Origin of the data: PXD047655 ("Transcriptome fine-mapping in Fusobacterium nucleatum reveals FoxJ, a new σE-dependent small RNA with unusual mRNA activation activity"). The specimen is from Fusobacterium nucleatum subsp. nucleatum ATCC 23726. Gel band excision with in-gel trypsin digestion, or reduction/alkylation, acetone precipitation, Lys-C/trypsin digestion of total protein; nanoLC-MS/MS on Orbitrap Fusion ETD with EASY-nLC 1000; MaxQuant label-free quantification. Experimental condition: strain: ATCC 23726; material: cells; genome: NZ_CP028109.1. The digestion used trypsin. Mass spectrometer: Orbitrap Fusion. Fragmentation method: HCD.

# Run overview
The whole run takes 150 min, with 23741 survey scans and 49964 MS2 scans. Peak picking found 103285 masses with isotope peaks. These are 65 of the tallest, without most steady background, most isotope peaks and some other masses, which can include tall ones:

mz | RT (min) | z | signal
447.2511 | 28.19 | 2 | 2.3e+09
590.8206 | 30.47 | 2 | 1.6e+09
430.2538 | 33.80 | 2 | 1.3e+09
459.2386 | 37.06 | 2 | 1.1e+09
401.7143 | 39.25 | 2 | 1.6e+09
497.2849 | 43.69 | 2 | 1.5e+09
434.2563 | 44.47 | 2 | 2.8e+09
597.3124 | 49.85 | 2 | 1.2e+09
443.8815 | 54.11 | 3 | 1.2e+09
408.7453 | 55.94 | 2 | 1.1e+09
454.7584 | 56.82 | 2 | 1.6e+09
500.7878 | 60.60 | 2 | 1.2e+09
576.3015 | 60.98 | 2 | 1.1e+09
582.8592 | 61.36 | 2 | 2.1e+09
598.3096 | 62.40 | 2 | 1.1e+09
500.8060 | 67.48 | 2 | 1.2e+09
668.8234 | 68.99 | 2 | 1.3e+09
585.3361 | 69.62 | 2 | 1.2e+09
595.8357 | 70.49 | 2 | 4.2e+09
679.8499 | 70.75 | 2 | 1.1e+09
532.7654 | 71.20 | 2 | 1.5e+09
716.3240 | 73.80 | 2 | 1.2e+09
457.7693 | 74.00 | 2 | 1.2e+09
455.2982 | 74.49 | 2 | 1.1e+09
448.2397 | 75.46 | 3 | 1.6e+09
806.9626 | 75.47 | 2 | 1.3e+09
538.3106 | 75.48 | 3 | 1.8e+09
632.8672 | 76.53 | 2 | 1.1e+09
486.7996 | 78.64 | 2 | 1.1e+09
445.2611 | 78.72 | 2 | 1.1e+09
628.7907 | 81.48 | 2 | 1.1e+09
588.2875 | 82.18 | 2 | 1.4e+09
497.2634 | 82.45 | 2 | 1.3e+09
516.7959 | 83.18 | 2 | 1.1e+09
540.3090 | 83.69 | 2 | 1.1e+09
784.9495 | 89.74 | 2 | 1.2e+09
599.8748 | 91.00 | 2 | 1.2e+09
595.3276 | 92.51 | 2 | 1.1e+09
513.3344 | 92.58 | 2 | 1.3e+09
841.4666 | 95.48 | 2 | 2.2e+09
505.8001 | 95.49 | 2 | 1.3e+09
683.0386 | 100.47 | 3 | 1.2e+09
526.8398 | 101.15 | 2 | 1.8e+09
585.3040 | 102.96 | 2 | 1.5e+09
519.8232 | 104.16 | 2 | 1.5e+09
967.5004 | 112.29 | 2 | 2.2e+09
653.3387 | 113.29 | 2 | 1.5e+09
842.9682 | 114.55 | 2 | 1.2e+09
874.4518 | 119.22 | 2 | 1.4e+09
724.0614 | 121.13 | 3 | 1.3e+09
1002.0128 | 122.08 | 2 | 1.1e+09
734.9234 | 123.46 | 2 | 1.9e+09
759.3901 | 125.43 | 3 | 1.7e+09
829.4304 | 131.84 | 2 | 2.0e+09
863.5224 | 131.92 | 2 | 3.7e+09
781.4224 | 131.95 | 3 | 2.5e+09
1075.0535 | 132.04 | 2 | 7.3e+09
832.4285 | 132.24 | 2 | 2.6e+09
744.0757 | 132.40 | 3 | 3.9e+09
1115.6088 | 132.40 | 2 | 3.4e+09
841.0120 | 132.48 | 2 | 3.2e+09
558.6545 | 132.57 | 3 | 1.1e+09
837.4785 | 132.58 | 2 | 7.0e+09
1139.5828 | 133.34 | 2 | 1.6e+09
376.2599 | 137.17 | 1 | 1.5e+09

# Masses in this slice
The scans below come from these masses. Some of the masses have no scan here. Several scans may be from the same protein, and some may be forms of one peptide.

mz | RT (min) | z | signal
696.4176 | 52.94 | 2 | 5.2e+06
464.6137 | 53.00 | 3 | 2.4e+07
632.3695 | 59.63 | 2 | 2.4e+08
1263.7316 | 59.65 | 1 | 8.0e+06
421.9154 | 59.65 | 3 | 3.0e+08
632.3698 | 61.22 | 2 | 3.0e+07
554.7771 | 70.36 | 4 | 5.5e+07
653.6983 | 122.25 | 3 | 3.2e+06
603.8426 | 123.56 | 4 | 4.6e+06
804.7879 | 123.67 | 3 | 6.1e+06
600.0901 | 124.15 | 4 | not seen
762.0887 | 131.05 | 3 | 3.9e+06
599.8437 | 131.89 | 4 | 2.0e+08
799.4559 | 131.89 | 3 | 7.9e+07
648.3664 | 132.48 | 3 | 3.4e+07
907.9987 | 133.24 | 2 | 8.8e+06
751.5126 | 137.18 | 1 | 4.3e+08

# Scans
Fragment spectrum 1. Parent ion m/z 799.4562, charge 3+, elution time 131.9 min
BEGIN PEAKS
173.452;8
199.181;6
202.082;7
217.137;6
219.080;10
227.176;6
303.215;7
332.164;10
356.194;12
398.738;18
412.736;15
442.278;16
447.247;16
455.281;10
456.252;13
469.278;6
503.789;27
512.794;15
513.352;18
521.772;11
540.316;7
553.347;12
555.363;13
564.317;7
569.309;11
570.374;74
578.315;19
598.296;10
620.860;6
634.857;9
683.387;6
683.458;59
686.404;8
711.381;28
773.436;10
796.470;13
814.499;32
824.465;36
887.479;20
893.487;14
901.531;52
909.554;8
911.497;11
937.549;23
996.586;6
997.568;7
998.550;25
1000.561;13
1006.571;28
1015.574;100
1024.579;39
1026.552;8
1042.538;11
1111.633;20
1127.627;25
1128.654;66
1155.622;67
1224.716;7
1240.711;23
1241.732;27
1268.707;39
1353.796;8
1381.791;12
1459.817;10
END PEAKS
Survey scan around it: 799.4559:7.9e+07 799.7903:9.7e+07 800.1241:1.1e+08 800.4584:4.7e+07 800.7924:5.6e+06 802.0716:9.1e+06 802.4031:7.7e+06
Identified fragments: 303.215 is y2, 513.352 is y4, 570.374 is y5, 683.458 is y6, 814.499 is y7, 901.531 is y8, 1015.574 is y9, 1128.654 is y10, 1241.732 is y11, 1459.817 is y13, 711.381 is b6, 356.194 is b6++, 824.465 is b7, 412.736 is b7++, 937.549 is b8, 469.278 is b8++, 1024.579 is b9, 512.794 is b9++, 1155.622 is b10, 578.315 is b10++, 1268.707 is b11, 634.857 is b11++, 1381.791 is b12, 553.347 is y5-NH3, 997.568 is y9-H2O, 998.550 is y9-NH3, 1111.633 is y10-NH3, 1224.716 is y11-NH3, 1006.571 is b9-H2O, 503.789 is b9-H2O++, 569.309 is b10-H2O++, 683.387 is a6, 796.470 is a7, 909.554 is a8, 996.586 is a9, 1127.627 is a10, 1240.711 is a11, 1353.796 is a12, 199.181 is internal-LL-CO, 202.082 is internal-NS, 219.080 is internal-SM, 227.176 is internal-LL, 332.164 is internal-LSM, 598.296 is internal-PSREQ
Assignment: LPSREQLLSMLLNSMLGPIRK
Estimated confidence: 99%
Protein: Large ribosomal subunit protein uL10 (rplJ, Q8RHI4)

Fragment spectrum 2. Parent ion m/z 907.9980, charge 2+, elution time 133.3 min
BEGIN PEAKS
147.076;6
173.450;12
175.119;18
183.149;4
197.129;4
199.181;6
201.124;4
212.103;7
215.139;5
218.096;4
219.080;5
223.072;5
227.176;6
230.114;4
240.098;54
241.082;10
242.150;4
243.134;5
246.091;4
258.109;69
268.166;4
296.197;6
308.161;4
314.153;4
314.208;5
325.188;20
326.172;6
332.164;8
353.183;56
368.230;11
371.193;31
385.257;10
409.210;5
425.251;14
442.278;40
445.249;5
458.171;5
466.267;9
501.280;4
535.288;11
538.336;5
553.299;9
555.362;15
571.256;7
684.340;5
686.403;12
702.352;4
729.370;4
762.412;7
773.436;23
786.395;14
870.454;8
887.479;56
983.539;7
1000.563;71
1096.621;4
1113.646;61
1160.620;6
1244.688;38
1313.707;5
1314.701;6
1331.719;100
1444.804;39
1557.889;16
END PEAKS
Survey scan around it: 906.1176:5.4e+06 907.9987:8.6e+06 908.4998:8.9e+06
Identified fragments: 175.119 is y1, 385.257 is y3, 442.278 is y4, 555.362 is y5, 686.403 is y6, 773.436 is y7, 887.479 is y8, 1000.563 is y9, 1113.646 is y10, 1244.688 is y11, 1331.719 is y12, 1444.804 is y13, 1557.889 is y14, 258.109 is b2, 371.193 is b3, 702.352 is b6, 368.230 is y3-NH3, 425.251 is y4-NH3, 538.336 is y5-NH3, 870.454 is y8-NH3, 983.539 is y9-NH3, 1096.621 is y10-NH3, 1313.707 is y12-H2O, 1314.701 is y12-NH3, 240.098 is b2-H2O, 241.082 is b2-NH3, 353.183 is b3-H2O, 466.267 is b4-H2O, 553.299 is b5-H2O, 684.340 is b6-H2O, 230.114 is a2, 199.181 is internal-LL-CO, 201.124 is internal-LS, 219.080 is internal-SM, 227.176 is internal-LL, 242.150 is internal-QL, 268.166 is internal-LGP, 296.197 is internal-LLS-H2O, 314.153 is internal-LSM-H2O, 314.208 is internal-LLS, 332.164 is internal-LSM, 445.249 is internal-LLSM
Assignment: EQLLSMLLNSMLGPIR
Estimated confidence: 99%
Protein: Large ribosomal subunit protein uL10 (rplJ, Q8RHI4)

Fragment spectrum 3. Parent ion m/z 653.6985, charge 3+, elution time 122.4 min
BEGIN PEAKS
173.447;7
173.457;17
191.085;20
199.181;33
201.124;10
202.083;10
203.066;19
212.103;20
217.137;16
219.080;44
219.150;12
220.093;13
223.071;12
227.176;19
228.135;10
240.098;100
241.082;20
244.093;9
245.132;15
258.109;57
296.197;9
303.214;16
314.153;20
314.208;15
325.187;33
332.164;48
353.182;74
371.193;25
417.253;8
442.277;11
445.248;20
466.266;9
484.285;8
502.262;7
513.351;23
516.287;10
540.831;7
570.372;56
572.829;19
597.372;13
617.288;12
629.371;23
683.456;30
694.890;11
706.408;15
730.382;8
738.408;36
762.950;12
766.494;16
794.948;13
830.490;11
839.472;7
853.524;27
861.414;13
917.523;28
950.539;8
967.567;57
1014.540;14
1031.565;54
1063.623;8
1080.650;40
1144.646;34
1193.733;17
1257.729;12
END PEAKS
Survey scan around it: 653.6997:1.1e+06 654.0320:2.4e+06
Compared with scan 2, the neutral mass is about 144.09 Da heavier. Shared peaks include scan 2's b2 and b3. Shifted by that mass: that scan's y6 to 830.490 (y7 here), y7 to 917.523 (y8 here), y8 to 1031.565 (y9 here), y9 to 1144.646 (y10 here), y10 to 1257.729 (y11 here).
Identified fragments: 303.214 is y2, 513.351 is y4, 570.372 is y5, 683.456 is y6, 830.490 is y7, 917.523 is y8, 1031.565 is y9, 516.287 is y9++, 1144.646 is y10, 572.829 is y10++, 1257.729 is y11, 629.371 is y11++, 694.890 is y12++, 738.408 is y13++, 794.948 is y14++, 258.109 is b2, 371.193 is b3, 766.494 is y7-CH4SO, 853.524 is y8-CH4SO, 967.567 is y9-CH4SO, 1014.540 is y9-NH3, 484.285 is y9-CH4SO++, 1080.650 is y10-CH4SO, 540.831 is y10-CH4SO++, 1193.733 is y11-CH4SO, 597.372 is y11-CH4SO++, 706.408 is y13-CH4SO++, 762.950 is y14-CH4SO++, 240.098 is b2-H2O, 241.082 is b2-NH3, 353.182 is b3-H2O, 466.266 is b4-H2O, 191.085 is internal-SM-CO, 199.181 is internal-LL-CO, 201.124 is internal-LS, 202.083 is internal-NS, 217.137 is internal-ML-CO, 219.080 is internal-SM, 227.176 is internal-LL, 228.135 is internal-LN, 245.132 is internal-ML, 296.197 is internal-LLS-H2O, 314.153 is internal-LSM-H2O, 314.208 is internal-LLS, 332.164 is internal-LSM, 445.248 is internal-LLSM
Assignment: EQLLSMLLNSM[+15.9949]LGPIRK
Estimated confidence: 99%
Protein: Large ribosomal subunit protein uL10 (rplJ, Q8RHI4)

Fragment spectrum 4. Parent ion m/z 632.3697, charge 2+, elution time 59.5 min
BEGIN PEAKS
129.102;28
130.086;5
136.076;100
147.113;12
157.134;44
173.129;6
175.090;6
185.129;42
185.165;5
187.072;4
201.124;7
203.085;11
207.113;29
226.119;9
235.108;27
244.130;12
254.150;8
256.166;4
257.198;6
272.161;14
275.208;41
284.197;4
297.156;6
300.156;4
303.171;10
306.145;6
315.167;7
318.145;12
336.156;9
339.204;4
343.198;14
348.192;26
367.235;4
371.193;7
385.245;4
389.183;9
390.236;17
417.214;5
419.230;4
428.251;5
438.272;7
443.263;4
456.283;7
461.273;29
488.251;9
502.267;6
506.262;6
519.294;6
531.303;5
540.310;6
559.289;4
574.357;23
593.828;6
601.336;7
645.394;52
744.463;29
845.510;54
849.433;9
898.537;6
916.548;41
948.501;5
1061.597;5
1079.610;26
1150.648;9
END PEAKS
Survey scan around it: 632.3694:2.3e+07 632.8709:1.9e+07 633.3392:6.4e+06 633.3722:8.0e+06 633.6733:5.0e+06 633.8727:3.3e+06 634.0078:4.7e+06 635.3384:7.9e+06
Identified fragments: 147.113 is y1, 275.208 is y2, 390.236 is y3, 461.273 is y4, 574.357 is y5, 645.394 is y6, 744.463 is y7, 845.510 is y8, 916.548 is y9, 1079.610 is y10, 540.310 is y10++, 1150.648 is y11, 185.129 is b2, 348.192 is b3, 419.230 is b4, 129.102 is y1-H2O, 130.086 is y1-NH3, 257.198 is y2-H2O, 443.263 is y4-H2O, 898.537 is y9-H2O, 1061.597 is y10-H2O, 531.303 is y10-H2O++, 502.267 is b5-H2O, 601.336 is b6-H2O, 157.134 is a2, 173.129 is internal-TV-CO, 187.072 is internal-AD, 201.124 is internal-TV, 207.113 is internal-AY-CO, 235.108 is internal-AY, 244.130 is internal-DK, 254.150 is internal-ATV-H2O, 256.166 is internal-AIA, 272.161 is internal-ATV, 284.197 is internal-VAI, 300.156 is internal-IAD, 306.145 is internal-AYA, 315.167 is internal-ADK, 318.145 is internal-YAT-H2O, 336.156 is internal-YAT, 343.198 is internal-ATVA, 371.193 is internal-AIAD, 385.245 is internal-TVAI, 428.251 is internal-IADK, 136.076 is immonium Y
Assignment: LAYATVAIADKK
Estimated confidence: 99%
Protein: Large ribosomal subunit protein uL10 (rplJ, Q8RHI4)

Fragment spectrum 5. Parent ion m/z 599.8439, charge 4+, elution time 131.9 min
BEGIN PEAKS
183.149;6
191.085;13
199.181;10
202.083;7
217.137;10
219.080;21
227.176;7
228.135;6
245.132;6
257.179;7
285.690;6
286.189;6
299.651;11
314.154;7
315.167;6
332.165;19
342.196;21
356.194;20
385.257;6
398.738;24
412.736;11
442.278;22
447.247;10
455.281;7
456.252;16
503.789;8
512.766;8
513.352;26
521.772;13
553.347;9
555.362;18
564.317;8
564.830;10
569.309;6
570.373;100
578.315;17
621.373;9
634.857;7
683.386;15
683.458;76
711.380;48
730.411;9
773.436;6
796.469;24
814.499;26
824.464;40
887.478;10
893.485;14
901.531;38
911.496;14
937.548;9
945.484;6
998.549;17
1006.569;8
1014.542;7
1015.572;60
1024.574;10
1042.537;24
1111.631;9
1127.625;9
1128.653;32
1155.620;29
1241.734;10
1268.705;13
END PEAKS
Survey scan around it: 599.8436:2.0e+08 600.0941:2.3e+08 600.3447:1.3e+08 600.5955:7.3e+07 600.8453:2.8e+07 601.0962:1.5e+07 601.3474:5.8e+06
Same neutral mass as scan 1, at another charge and at about the same time. Recurring here: scan 1's y4, y5, y6, y7, y8, y9, y10 and y11.
Identified fragments: 513.352 is y4, 257.179 is y4++, 570.373 is y5, 285.690 is y5++, 683.458 is y6, 814.499 is y7, 901.531 is y8, 1015.572 is y9, 1128.653 is y10, 564.830 is y10++, 1241.734 is y11, 621.373 is y11++, 730.411 is y13++, 711.380 is b6, 356.194 is b6++, 824.464 is b7, 412.736 is b7++, 937.548 is b8, 1024.574 is b9, 1155.620 is b10, 578.315 is b10++, 1268.705 is b11, 634.857 is b11++, 286.189 is y2-NH3, 553.347 is y5-NH3, 998.549 is y9-NH3, 1111.631 is y10-NH3, 1006.569 is b9-H2O, 503.789 is b9-H2O++, 569.309 is b10-H2O++, 183.149 is a2, 683.386 is a6, 796.469 is a7, 1127.625 is a10, 191.085 is internal-SM-CO, 199.181 is internal-LL-CO, 202.083 is internal-NS, 217.137 is internal-ML-CO, 219.080 is internal-SM, 227.176 is internal-LL, 228.135 is internal-LN, 245.132 is internal-ML, 314.154 is internal-LSM-H2O, 315.167 is internal-LNS, 332.165 is internal-LSM
Assignment: LPSREQLLSMLLNSMLGPIRK
Estimated confidence: 99%
Protein: Large ribosomal subunit protein uL10 (rplJ, Q8RHI4)

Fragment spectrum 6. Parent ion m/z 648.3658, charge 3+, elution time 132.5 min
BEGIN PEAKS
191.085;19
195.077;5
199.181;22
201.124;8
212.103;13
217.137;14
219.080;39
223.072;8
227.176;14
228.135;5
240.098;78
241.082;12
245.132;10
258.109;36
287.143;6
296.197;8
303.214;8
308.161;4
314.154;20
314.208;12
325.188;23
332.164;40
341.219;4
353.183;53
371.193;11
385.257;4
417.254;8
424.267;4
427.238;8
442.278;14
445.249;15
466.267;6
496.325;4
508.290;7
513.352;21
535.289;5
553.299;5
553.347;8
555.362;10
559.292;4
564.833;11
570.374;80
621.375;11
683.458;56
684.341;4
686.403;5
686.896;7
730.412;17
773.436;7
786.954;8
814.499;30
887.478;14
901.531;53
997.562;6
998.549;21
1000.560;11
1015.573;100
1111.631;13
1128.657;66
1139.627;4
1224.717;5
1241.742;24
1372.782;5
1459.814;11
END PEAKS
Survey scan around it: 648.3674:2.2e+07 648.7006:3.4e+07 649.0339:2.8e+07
Compared with scan 3, the neutral mass is about 16.00 Da lighter. The peaks in common include that scan's b2, b3, y2, y4, y5 and y6. Shifted by that mass, divided by the ion's charge: scan 3's y7 to 814.499, y8 to 901.531, y9 to 1015.573, y9++ to 508.290, y10 to 1128.657.
Identified fragments: 303.214 is y2, 513.352 is y4, 570.374 is y5, 683.458 is y6, 814.499 is y7, 901.531 is y8, 1015.573 is y9, 508.290 is y9++, 1128.657 is y10, 564.833 is y10++, 1241.742 is y11, 621.375 is y11++, 1372.782 is y12, 686.896 is y12++, 1459.814 is y13, 730.412 is y13++, 786.954 is y14++, 258.109 is b2, 371.193 is b3, 496.325 is y4-NH3, 553.347 is y5-NH3, 997.562 is y9-H2O, 998.549 is y9-NH3, 1111.631 is y10-NH3, 1224.717 is y11-NH3, 240.098 is b2-H2O, 241.082 is b2-NH3, 353.183 is b3-H2O, 466.267 is b4-H2O, 553.299 is b5-H2O, 684.341 is b6-H2O, 191.085 is internal-SM-CO, 199.181 is internal-LL-CO, 201.124 is internal-LS, 217.137 is internal-ML-CO, 219.080 is internal-SM, 227.176 is internal-LL, 228.135 is internal-LN, 245.132 is internal-ML, 296.197 is internal-LLS-H2O, 314.154 is internal-LSM-H2O, 314.208 is internal-LLS, 332.164 is internal-LSM, 341.219 is internal-LLN, 424.267 is internal-GPIR, 445.249 is internal-LLSM
Assignment: EQLLSMLLNSMLGPIRK
Estimated confidence: 99%
Protein: Large ribosomal subunit protein uL10 (rplJ, Q8RHI4)

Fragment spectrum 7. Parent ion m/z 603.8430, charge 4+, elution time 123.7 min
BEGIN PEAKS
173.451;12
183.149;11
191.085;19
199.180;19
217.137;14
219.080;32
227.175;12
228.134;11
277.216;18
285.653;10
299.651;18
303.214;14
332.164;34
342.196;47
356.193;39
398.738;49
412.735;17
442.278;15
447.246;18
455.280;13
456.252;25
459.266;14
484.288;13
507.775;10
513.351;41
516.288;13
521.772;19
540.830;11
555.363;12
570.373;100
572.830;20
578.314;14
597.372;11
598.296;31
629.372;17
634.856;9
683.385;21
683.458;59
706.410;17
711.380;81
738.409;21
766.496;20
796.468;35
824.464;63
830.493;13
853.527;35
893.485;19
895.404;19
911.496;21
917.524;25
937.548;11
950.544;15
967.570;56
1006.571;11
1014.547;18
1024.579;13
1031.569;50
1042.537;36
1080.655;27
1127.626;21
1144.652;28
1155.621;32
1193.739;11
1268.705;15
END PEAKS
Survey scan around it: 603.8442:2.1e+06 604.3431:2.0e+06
Against scan 1, the neutral mass is about 16.00 Da heavier. Recurring here: that scan's b10, b10++, b11, b11++, y2, y4, y5 and y6. Shifted by that mass: scan 1's y7 to 830.493, y8 to 917.524, y9 to 1031.569, y10 to 1144.652.
Identified fragments: 303.214 is y2, 513.351 is y4, 570.373 is y5, 683.458 is y6, 830.493 is y7, 917.524 is y8, 459.266 is y8++, 1031.569 is y9, 516.288 is y9++, 1144.652 is y10, 572.830 is y10++, 629.372 is y11++, 738.409 is y13++, 711.380 is b6, 356.193 is b6++, 824.464 is b7, 412.735 is b7++, 937.548 is b8, 1024.579 is b9, 1155.621 is b10, 578.314 is b10++, 1268.705 is b11, 634.856 is b11++, 766.496 is y7-CH4SO, 853.527 is y8-CH4SO, 967.570 is y9-CH4SO, 1014.547 is y9-NH3, 484.288 is y9-CH4SO++, 507.775 is y9-NH3++, 1080.655 is y10-CH4SO, 1127.626 is y10-NH3, 540.830 is y10-CH4SO++, 1193.739 is y11-CH4SO, 597.372 is y11-CH4SO++, 706.410 is y13-CH4SO++, 1006.571 is b9-H2O, 183.149 is a2, 683.385 is a6, 796.468 is a7, 191.085 is internal-SM-CO, 199.180 is internal-LL-CO, 219.080 is internal-SM, 227.175 is internal-LL, 228.134 is internal-LN, 332.164 is internal-LSM, 598.296 is internal-PSREQ
Assignment: LPSREQLLSMLLNSM[+15.9949]LGPIRK
Estimated confidence: 99%
Protein: Large ribosomal subunit protein uL10 (rplJ, Q8RHI4)

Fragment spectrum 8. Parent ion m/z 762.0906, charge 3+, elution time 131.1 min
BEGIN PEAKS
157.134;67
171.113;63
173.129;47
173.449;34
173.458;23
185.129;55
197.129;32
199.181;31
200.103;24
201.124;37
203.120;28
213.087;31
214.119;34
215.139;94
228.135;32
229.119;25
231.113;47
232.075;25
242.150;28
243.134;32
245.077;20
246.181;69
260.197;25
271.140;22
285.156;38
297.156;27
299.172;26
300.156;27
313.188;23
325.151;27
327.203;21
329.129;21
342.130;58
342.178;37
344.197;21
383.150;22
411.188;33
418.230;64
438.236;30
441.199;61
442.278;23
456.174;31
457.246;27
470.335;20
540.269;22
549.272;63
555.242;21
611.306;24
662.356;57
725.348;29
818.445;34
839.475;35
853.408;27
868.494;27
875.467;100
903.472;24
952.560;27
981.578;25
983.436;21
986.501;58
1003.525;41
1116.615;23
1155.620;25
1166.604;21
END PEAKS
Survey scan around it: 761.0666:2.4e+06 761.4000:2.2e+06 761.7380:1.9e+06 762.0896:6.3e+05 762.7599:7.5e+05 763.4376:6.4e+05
Relative to scan 7, the neutral mass is about 128.09 Da lighter. Shared peaks include that scan's b10. Moved by the same mass: that scan's y5 to 442.278 (y4 here), y9 to 903.472 (y8 here).
Identified fragments: 442.278 is y4, 903.472 is y8, 1155.620 is b10, 839.475 is y8-CH4SO, 952.560 is y9-CH4SO
Assignment: LPSREQLLSMLLNSM[+15.9949]LGPIR
Estimated confidence: 60%
Protein: Large ribosomal subunit protein uL10 (rplJ, Q8RHI4), if the peptide is right

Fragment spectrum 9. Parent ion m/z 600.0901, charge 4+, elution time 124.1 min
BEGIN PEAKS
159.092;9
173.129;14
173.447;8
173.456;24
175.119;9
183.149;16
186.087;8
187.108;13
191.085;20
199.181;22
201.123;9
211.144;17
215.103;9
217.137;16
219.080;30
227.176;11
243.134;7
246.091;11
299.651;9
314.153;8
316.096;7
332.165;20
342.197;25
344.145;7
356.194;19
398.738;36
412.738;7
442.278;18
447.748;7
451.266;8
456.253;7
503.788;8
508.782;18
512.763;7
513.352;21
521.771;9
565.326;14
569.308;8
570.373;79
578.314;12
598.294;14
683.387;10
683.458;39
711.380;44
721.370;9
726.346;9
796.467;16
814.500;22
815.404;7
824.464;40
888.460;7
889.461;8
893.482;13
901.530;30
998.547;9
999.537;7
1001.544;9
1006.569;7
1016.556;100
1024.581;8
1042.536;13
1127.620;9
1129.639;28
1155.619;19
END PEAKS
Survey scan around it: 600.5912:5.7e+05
Against scan 1, this peptide measures about 0.98 Da heavier. Shared peaks include scan 1's b9, b10, b10++, y4, y5, y6, y7 and y8. Shifted by that mass: scan 1's y9 to 1016.556, y10 to 1129.639.
Identified fragments: 513.352 is y4, 570.373 is y5, 683.458 is y6, 814.500 is y7, 901.530 is y8, 451.266 is y8++, 1016.556 is y9, 508.782 is y9++, 1129.639 is y10, 565.326 is y10++, 211.144 is b2, 711.380 is b6, 356.194 is b6++, 824.464 is b7, 412.738 is b7++, 1024.581 is b9, 1155.619 is b10, 578.314 is b10++, 998.547 is y9-H2O, 999.537 is y9-NH3, 1006.569 is b9-H2O, 503.788 is b9-H2O++, 569.308 is b10-H2O++, 183.149 is a2, 683.387 is a6, 796.467 is a7, 1127.620 is a10, 173.129 is internal-LS-CO, 191.085 is internal-SM-CO, 199.181 is internal-LL-CO, 201.123 is internal-LS, 219.080 is internal-SM, 227.176 is internal-LL, 314.153 is internal-LSM-H2O, 332.165 is internal-LSM, 598.294 is internal-PSREQ
Assignment: LPSREQLLSMLLN[+0.9840]SMLGPIRK
Estimated confidence: 99%
Protein: Large ribosomal subunit protein uL10 (rplJ, Q8RHI4)

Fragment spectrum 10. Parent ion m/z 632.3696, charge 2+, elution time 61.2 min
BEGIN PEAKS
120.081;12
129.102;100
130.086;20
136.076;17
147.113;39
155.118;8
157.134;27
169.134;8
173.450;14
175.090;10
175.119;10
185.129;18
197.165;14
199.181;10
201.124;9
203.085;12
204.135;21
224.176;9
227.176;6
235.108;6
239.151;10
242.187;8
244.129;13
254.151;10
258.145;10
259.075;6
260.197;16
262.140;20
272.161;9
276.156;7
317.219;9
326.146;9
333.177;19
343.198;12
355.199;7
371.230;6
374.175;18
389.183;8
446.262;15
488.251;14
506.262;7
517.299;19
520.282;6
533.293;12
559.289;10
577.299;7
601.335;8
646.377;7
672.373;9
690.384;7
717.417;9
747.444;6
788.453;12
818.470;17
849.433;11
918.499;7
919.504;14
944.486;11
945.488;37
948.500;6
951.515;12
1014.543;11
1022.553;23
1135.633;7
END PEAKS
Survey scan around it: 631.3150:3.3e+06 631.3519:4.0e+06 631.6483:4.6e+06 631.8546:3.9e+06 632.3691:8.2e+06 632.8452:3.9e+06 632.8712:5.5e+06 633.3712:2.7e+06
Identified fragments: 147.113 is y1, 262.140 is y2, 333.177 is y3, 446.262 is y4, 517.299 is y5, 717.417 is y7, 788.453 is y8, 951.515 is y9, 1022.553 is y10, 1135.633 is y11, 242.187 is b2, 747.444 is b7, 129.102 is y1-H2O, 130.086 is y1-NH3, 244.129 is y2-H2O, 224.176 is b2-H2O, 254.151 is internal-ATV-H2O, 272.161 is internal-ATV, 343.198 is internal-ATVA, 136.076 is immonium Y
Assignment: KLAYATVAIADK
Estimated confidence: 99%
Protein: Large ribosomal subunit protein uL10 (rplJ, Q8RHI4)

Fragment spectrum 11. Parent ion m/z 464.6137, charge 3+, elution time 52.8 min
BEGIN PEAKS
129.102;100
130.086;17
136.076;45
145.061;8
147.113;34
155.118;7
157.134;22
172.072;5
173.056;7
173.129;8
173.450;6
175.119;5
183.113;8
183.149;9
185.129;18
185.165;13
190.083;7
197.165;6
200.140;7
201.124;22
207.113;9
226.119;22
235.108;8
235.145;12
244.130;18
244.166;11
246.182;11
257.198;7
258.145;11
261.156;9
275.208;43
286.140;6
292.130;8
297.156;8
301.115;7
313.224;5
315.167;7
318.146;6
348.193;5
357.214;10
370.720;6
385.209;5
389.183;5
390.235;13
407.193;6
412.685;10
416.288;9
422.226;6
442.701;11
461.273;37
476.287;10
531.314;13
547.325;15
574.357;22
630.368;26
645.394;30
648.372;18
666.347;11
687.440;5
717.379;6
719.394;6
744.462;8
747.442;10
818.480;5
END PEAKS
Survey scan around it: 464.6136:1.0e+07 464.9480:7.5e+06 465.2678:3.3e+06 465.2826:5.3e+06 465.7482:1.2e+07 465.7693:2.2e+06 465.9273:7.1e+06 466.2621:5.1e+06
Compared with scan 4, this peptide measures about 128.09 Da heavier. The peaks in common include scan 4's y1, y2, y3, y4, y5, y6 and y7. Shifted by that mass: scan 4's b2 to 313.224 (b3 here), b3 to 476.287 (b4 here), b4 to 547.325 (b5 here).
Identified fragments: 147.113 is y1, 275.208 is y2, 390.235 is y3, 461.273 is y4, 574.357 is y5, 645.394 is y6, 744.462 is y7, 313.224 is b3, 476.287 is b4, 547.325 is b5, 648.372 is b6, 747.442 is b7, 818.480 is b8, 129.102 is y1-H2O, 130.086 is y1-NH3, 257.198 is y2-H2O, 630.368 is b6-H2O, 315.167 is internal-ADK, 348.193 is internal-LAY, 407.193 is internal-AYAT, 136.076 is immonium Y
Assignment: KLAYATVAIADKK
Estimated confidence: 98%
Protein: Large ribosomal subunit protein uL10 (rplJ, Q8RHI4)

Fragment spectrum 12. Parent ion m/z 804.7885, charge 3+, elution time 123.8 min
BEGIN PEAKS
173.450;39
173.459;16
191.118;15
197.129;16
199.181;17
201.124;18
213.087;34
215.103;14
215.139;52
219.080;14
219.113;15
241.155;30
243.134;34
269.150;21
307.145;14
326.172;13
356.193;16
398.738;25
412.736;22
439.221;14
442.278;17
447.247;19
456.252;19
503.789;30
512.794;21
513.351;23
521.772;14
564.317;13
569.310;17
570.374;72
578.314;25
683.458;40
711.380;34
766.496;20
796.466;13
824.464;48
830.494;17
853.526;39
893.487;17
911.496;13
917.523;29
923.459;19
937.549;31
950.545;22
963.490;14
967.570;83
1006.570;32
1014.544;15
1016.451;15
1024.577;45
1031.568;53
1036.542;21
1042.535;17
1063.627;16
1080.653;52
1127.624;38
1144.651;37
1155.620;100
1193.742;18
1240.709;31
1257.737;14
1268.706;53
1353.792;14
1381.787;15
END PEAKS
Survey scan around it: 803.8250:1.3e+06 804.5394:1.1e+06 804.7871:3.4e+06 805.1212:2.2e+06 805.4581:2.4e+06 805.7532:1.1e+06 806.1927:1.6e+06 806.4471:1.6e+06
Same neutral mass as scan 7, at another charge and at about the same time. Recurring here: scan 7's b11, y4, y5, y6, y7, y8, y9 and y10.
Identified fragments: 513.351 is y4, 570.374 is y5, 683.458 is y6, 830.494 is y7, 917.523 is y8, 1031.568 is y9, 1144.651 is y10, 1257.737 is y11, 711.380 is b6, 356.193 is b6++, 824.464 is b7, 412.736 is b7++, 937.549 is b8, 1024.577 is b9, 512.794 is b9++, 1155.620 is b10, 578.314 is b10++, 1268.706 is b11, 1381.787 is b12, 766.496 is y7-CH4SO, 853.526 is y8-CH4SO, 967.570 is y9-CH4SO, 1014.544 is y9-NH3, 1080.653 is y10-CH4SO, 1127.624 is y10-NH3, 564.317 is y10-NH3++, 1193.742 is y11-CH4SO, 1240.709 is y11-NH3, 1006.570 is b9-H2O, 503.789 is b9-H2O++, 569.310 is b10-H2O++, 796.466 is a7, 1353.792 is a12, 201.124 is internal-LS, 219.080 is internal-SM
Assignment: LPSREQLLSMLLNSM[+15.9949]LGPIRK
Estimated confidence: 99%
Protein: Large ribosomal subunit protein uL10 (rplJ, Q8RHI4)

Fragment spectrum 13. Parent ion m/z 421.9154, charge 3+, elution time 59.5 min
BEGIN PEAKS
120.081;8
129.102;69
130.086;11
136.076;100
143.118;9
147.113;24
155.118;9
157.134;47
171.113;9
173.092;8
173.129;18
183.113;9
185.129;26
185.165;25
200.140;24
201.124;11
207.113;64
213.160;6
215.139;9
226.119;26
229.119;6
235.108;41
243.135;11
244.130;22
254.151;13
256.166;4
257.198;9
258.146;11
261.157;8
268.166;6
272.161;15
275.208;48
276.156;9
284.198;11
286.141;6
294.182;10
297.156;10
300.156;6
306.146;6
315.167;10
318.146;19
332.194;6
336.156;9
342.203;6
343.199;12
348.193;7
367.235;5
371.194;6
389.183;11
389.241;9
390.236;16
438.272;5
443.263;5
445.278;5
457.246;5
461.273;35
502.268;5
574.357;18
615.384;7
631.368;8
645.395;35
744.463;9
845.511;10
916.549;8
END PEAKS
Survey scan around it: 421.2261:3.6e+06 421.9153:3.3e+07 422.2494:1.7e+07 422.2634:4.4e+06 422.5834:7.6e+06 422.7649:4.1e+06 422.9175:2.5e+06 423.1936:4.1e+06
The same neutral mass as scan 4, at another charge and at about the same time. The peaks in common include scan 4's y2, y3, y4, y5, y6, y7, y8 and y9.
Identified fragments: 147.113 is y1, 275.208 is y2, 390.236 is y3, 461.273 is y4, 574.357 is y5, 645.395 is y6, 744.463 is y7, 845.511 is y8, 916.549 is y9, 185.129 is b2, 348.193 is b3, 129.102 is y1-H2O, 130.086 is y1-NH3, 257.198 is y2-H2O, 443.263 is y4-H2O, 502.268 is b5-H2O, 157.134 is a2, 254.151 is internal-ATV-H2O, 256.166 is internal-AIA, 272.161 is internal-ATV, 284.198 is internal-VAI, 300.156 is internal-IAD, 306.146 is internal-AYA, 315.167 is internal-ADK, 318.146 is internal-YAT-H2O, 336.156 is internal-YAT, 343.199 is internal-ATVA, 371.194 is internal-AIAD, 136.076 is immonium Y
Assignment: LAYATVAIADKK
Estimated confidence: 99%
Protein: Large ribosomal subunit protein uL10 (rplJ, Q8RHI4)

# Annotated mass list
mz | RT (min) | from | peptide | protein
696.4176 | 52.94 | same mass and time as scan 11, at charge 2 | KLAYATVAIADKK | rplJ
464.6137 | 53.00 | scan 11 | KLAYATVAIADKK | rplJ
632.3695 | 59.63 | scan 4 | LAYATVAIADKK | rplJ
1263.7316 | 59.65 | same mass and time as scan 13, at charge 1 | LAYATVAIADKK | rplJ
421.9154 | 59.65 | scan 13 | LAYATVAIADKK | rplJ
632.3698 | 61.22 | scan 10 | KLAYATVAIADK | rplJ
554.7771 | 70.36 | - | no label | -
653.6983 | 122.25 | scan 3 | EQLLSMLLNSM[+15.9949]LGPIRK | rplJ
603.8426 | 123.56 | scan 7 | LPSREQLLSMLLNSM[+15.9949]LGPIRK | rplJ
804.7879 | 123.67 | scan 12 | LPSREQLLSMLLNSM[+15.9949]LGPIRK | rplJ
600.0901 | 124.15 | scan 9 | LPSREQLLSMLLN[+0.9840]SMLGPIRK | rplJ
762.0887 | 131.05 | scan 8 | LPSREQLLSMLLNSM[+15.9949]LGPIR (uncertain) | rplJ, if the peptide is right
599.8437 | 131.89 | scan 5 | LPSREQLLSMLLNSMLGPIRK | rplJ
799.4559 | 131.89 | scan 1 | LPSREQLLSMLLNSMLGPIRK | rplJ
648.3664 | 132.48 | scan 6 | EQLLSMLLNSMLGPIRK | rplJ
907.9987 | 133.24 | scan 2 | EQLLSMLLNSMLGPIR | rplJ
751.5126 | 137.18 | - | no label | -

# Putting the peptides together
- Scans 1, 2, 3, 4, 5, 6, 7, 9, 10, 11, 12 and 13: 6 peptides of Large ribosomal subunit protein uL10 (rplJ, Q8RHI4). These scans cover residues 133-165 of its 170 residues. Scan 8 may belong here too.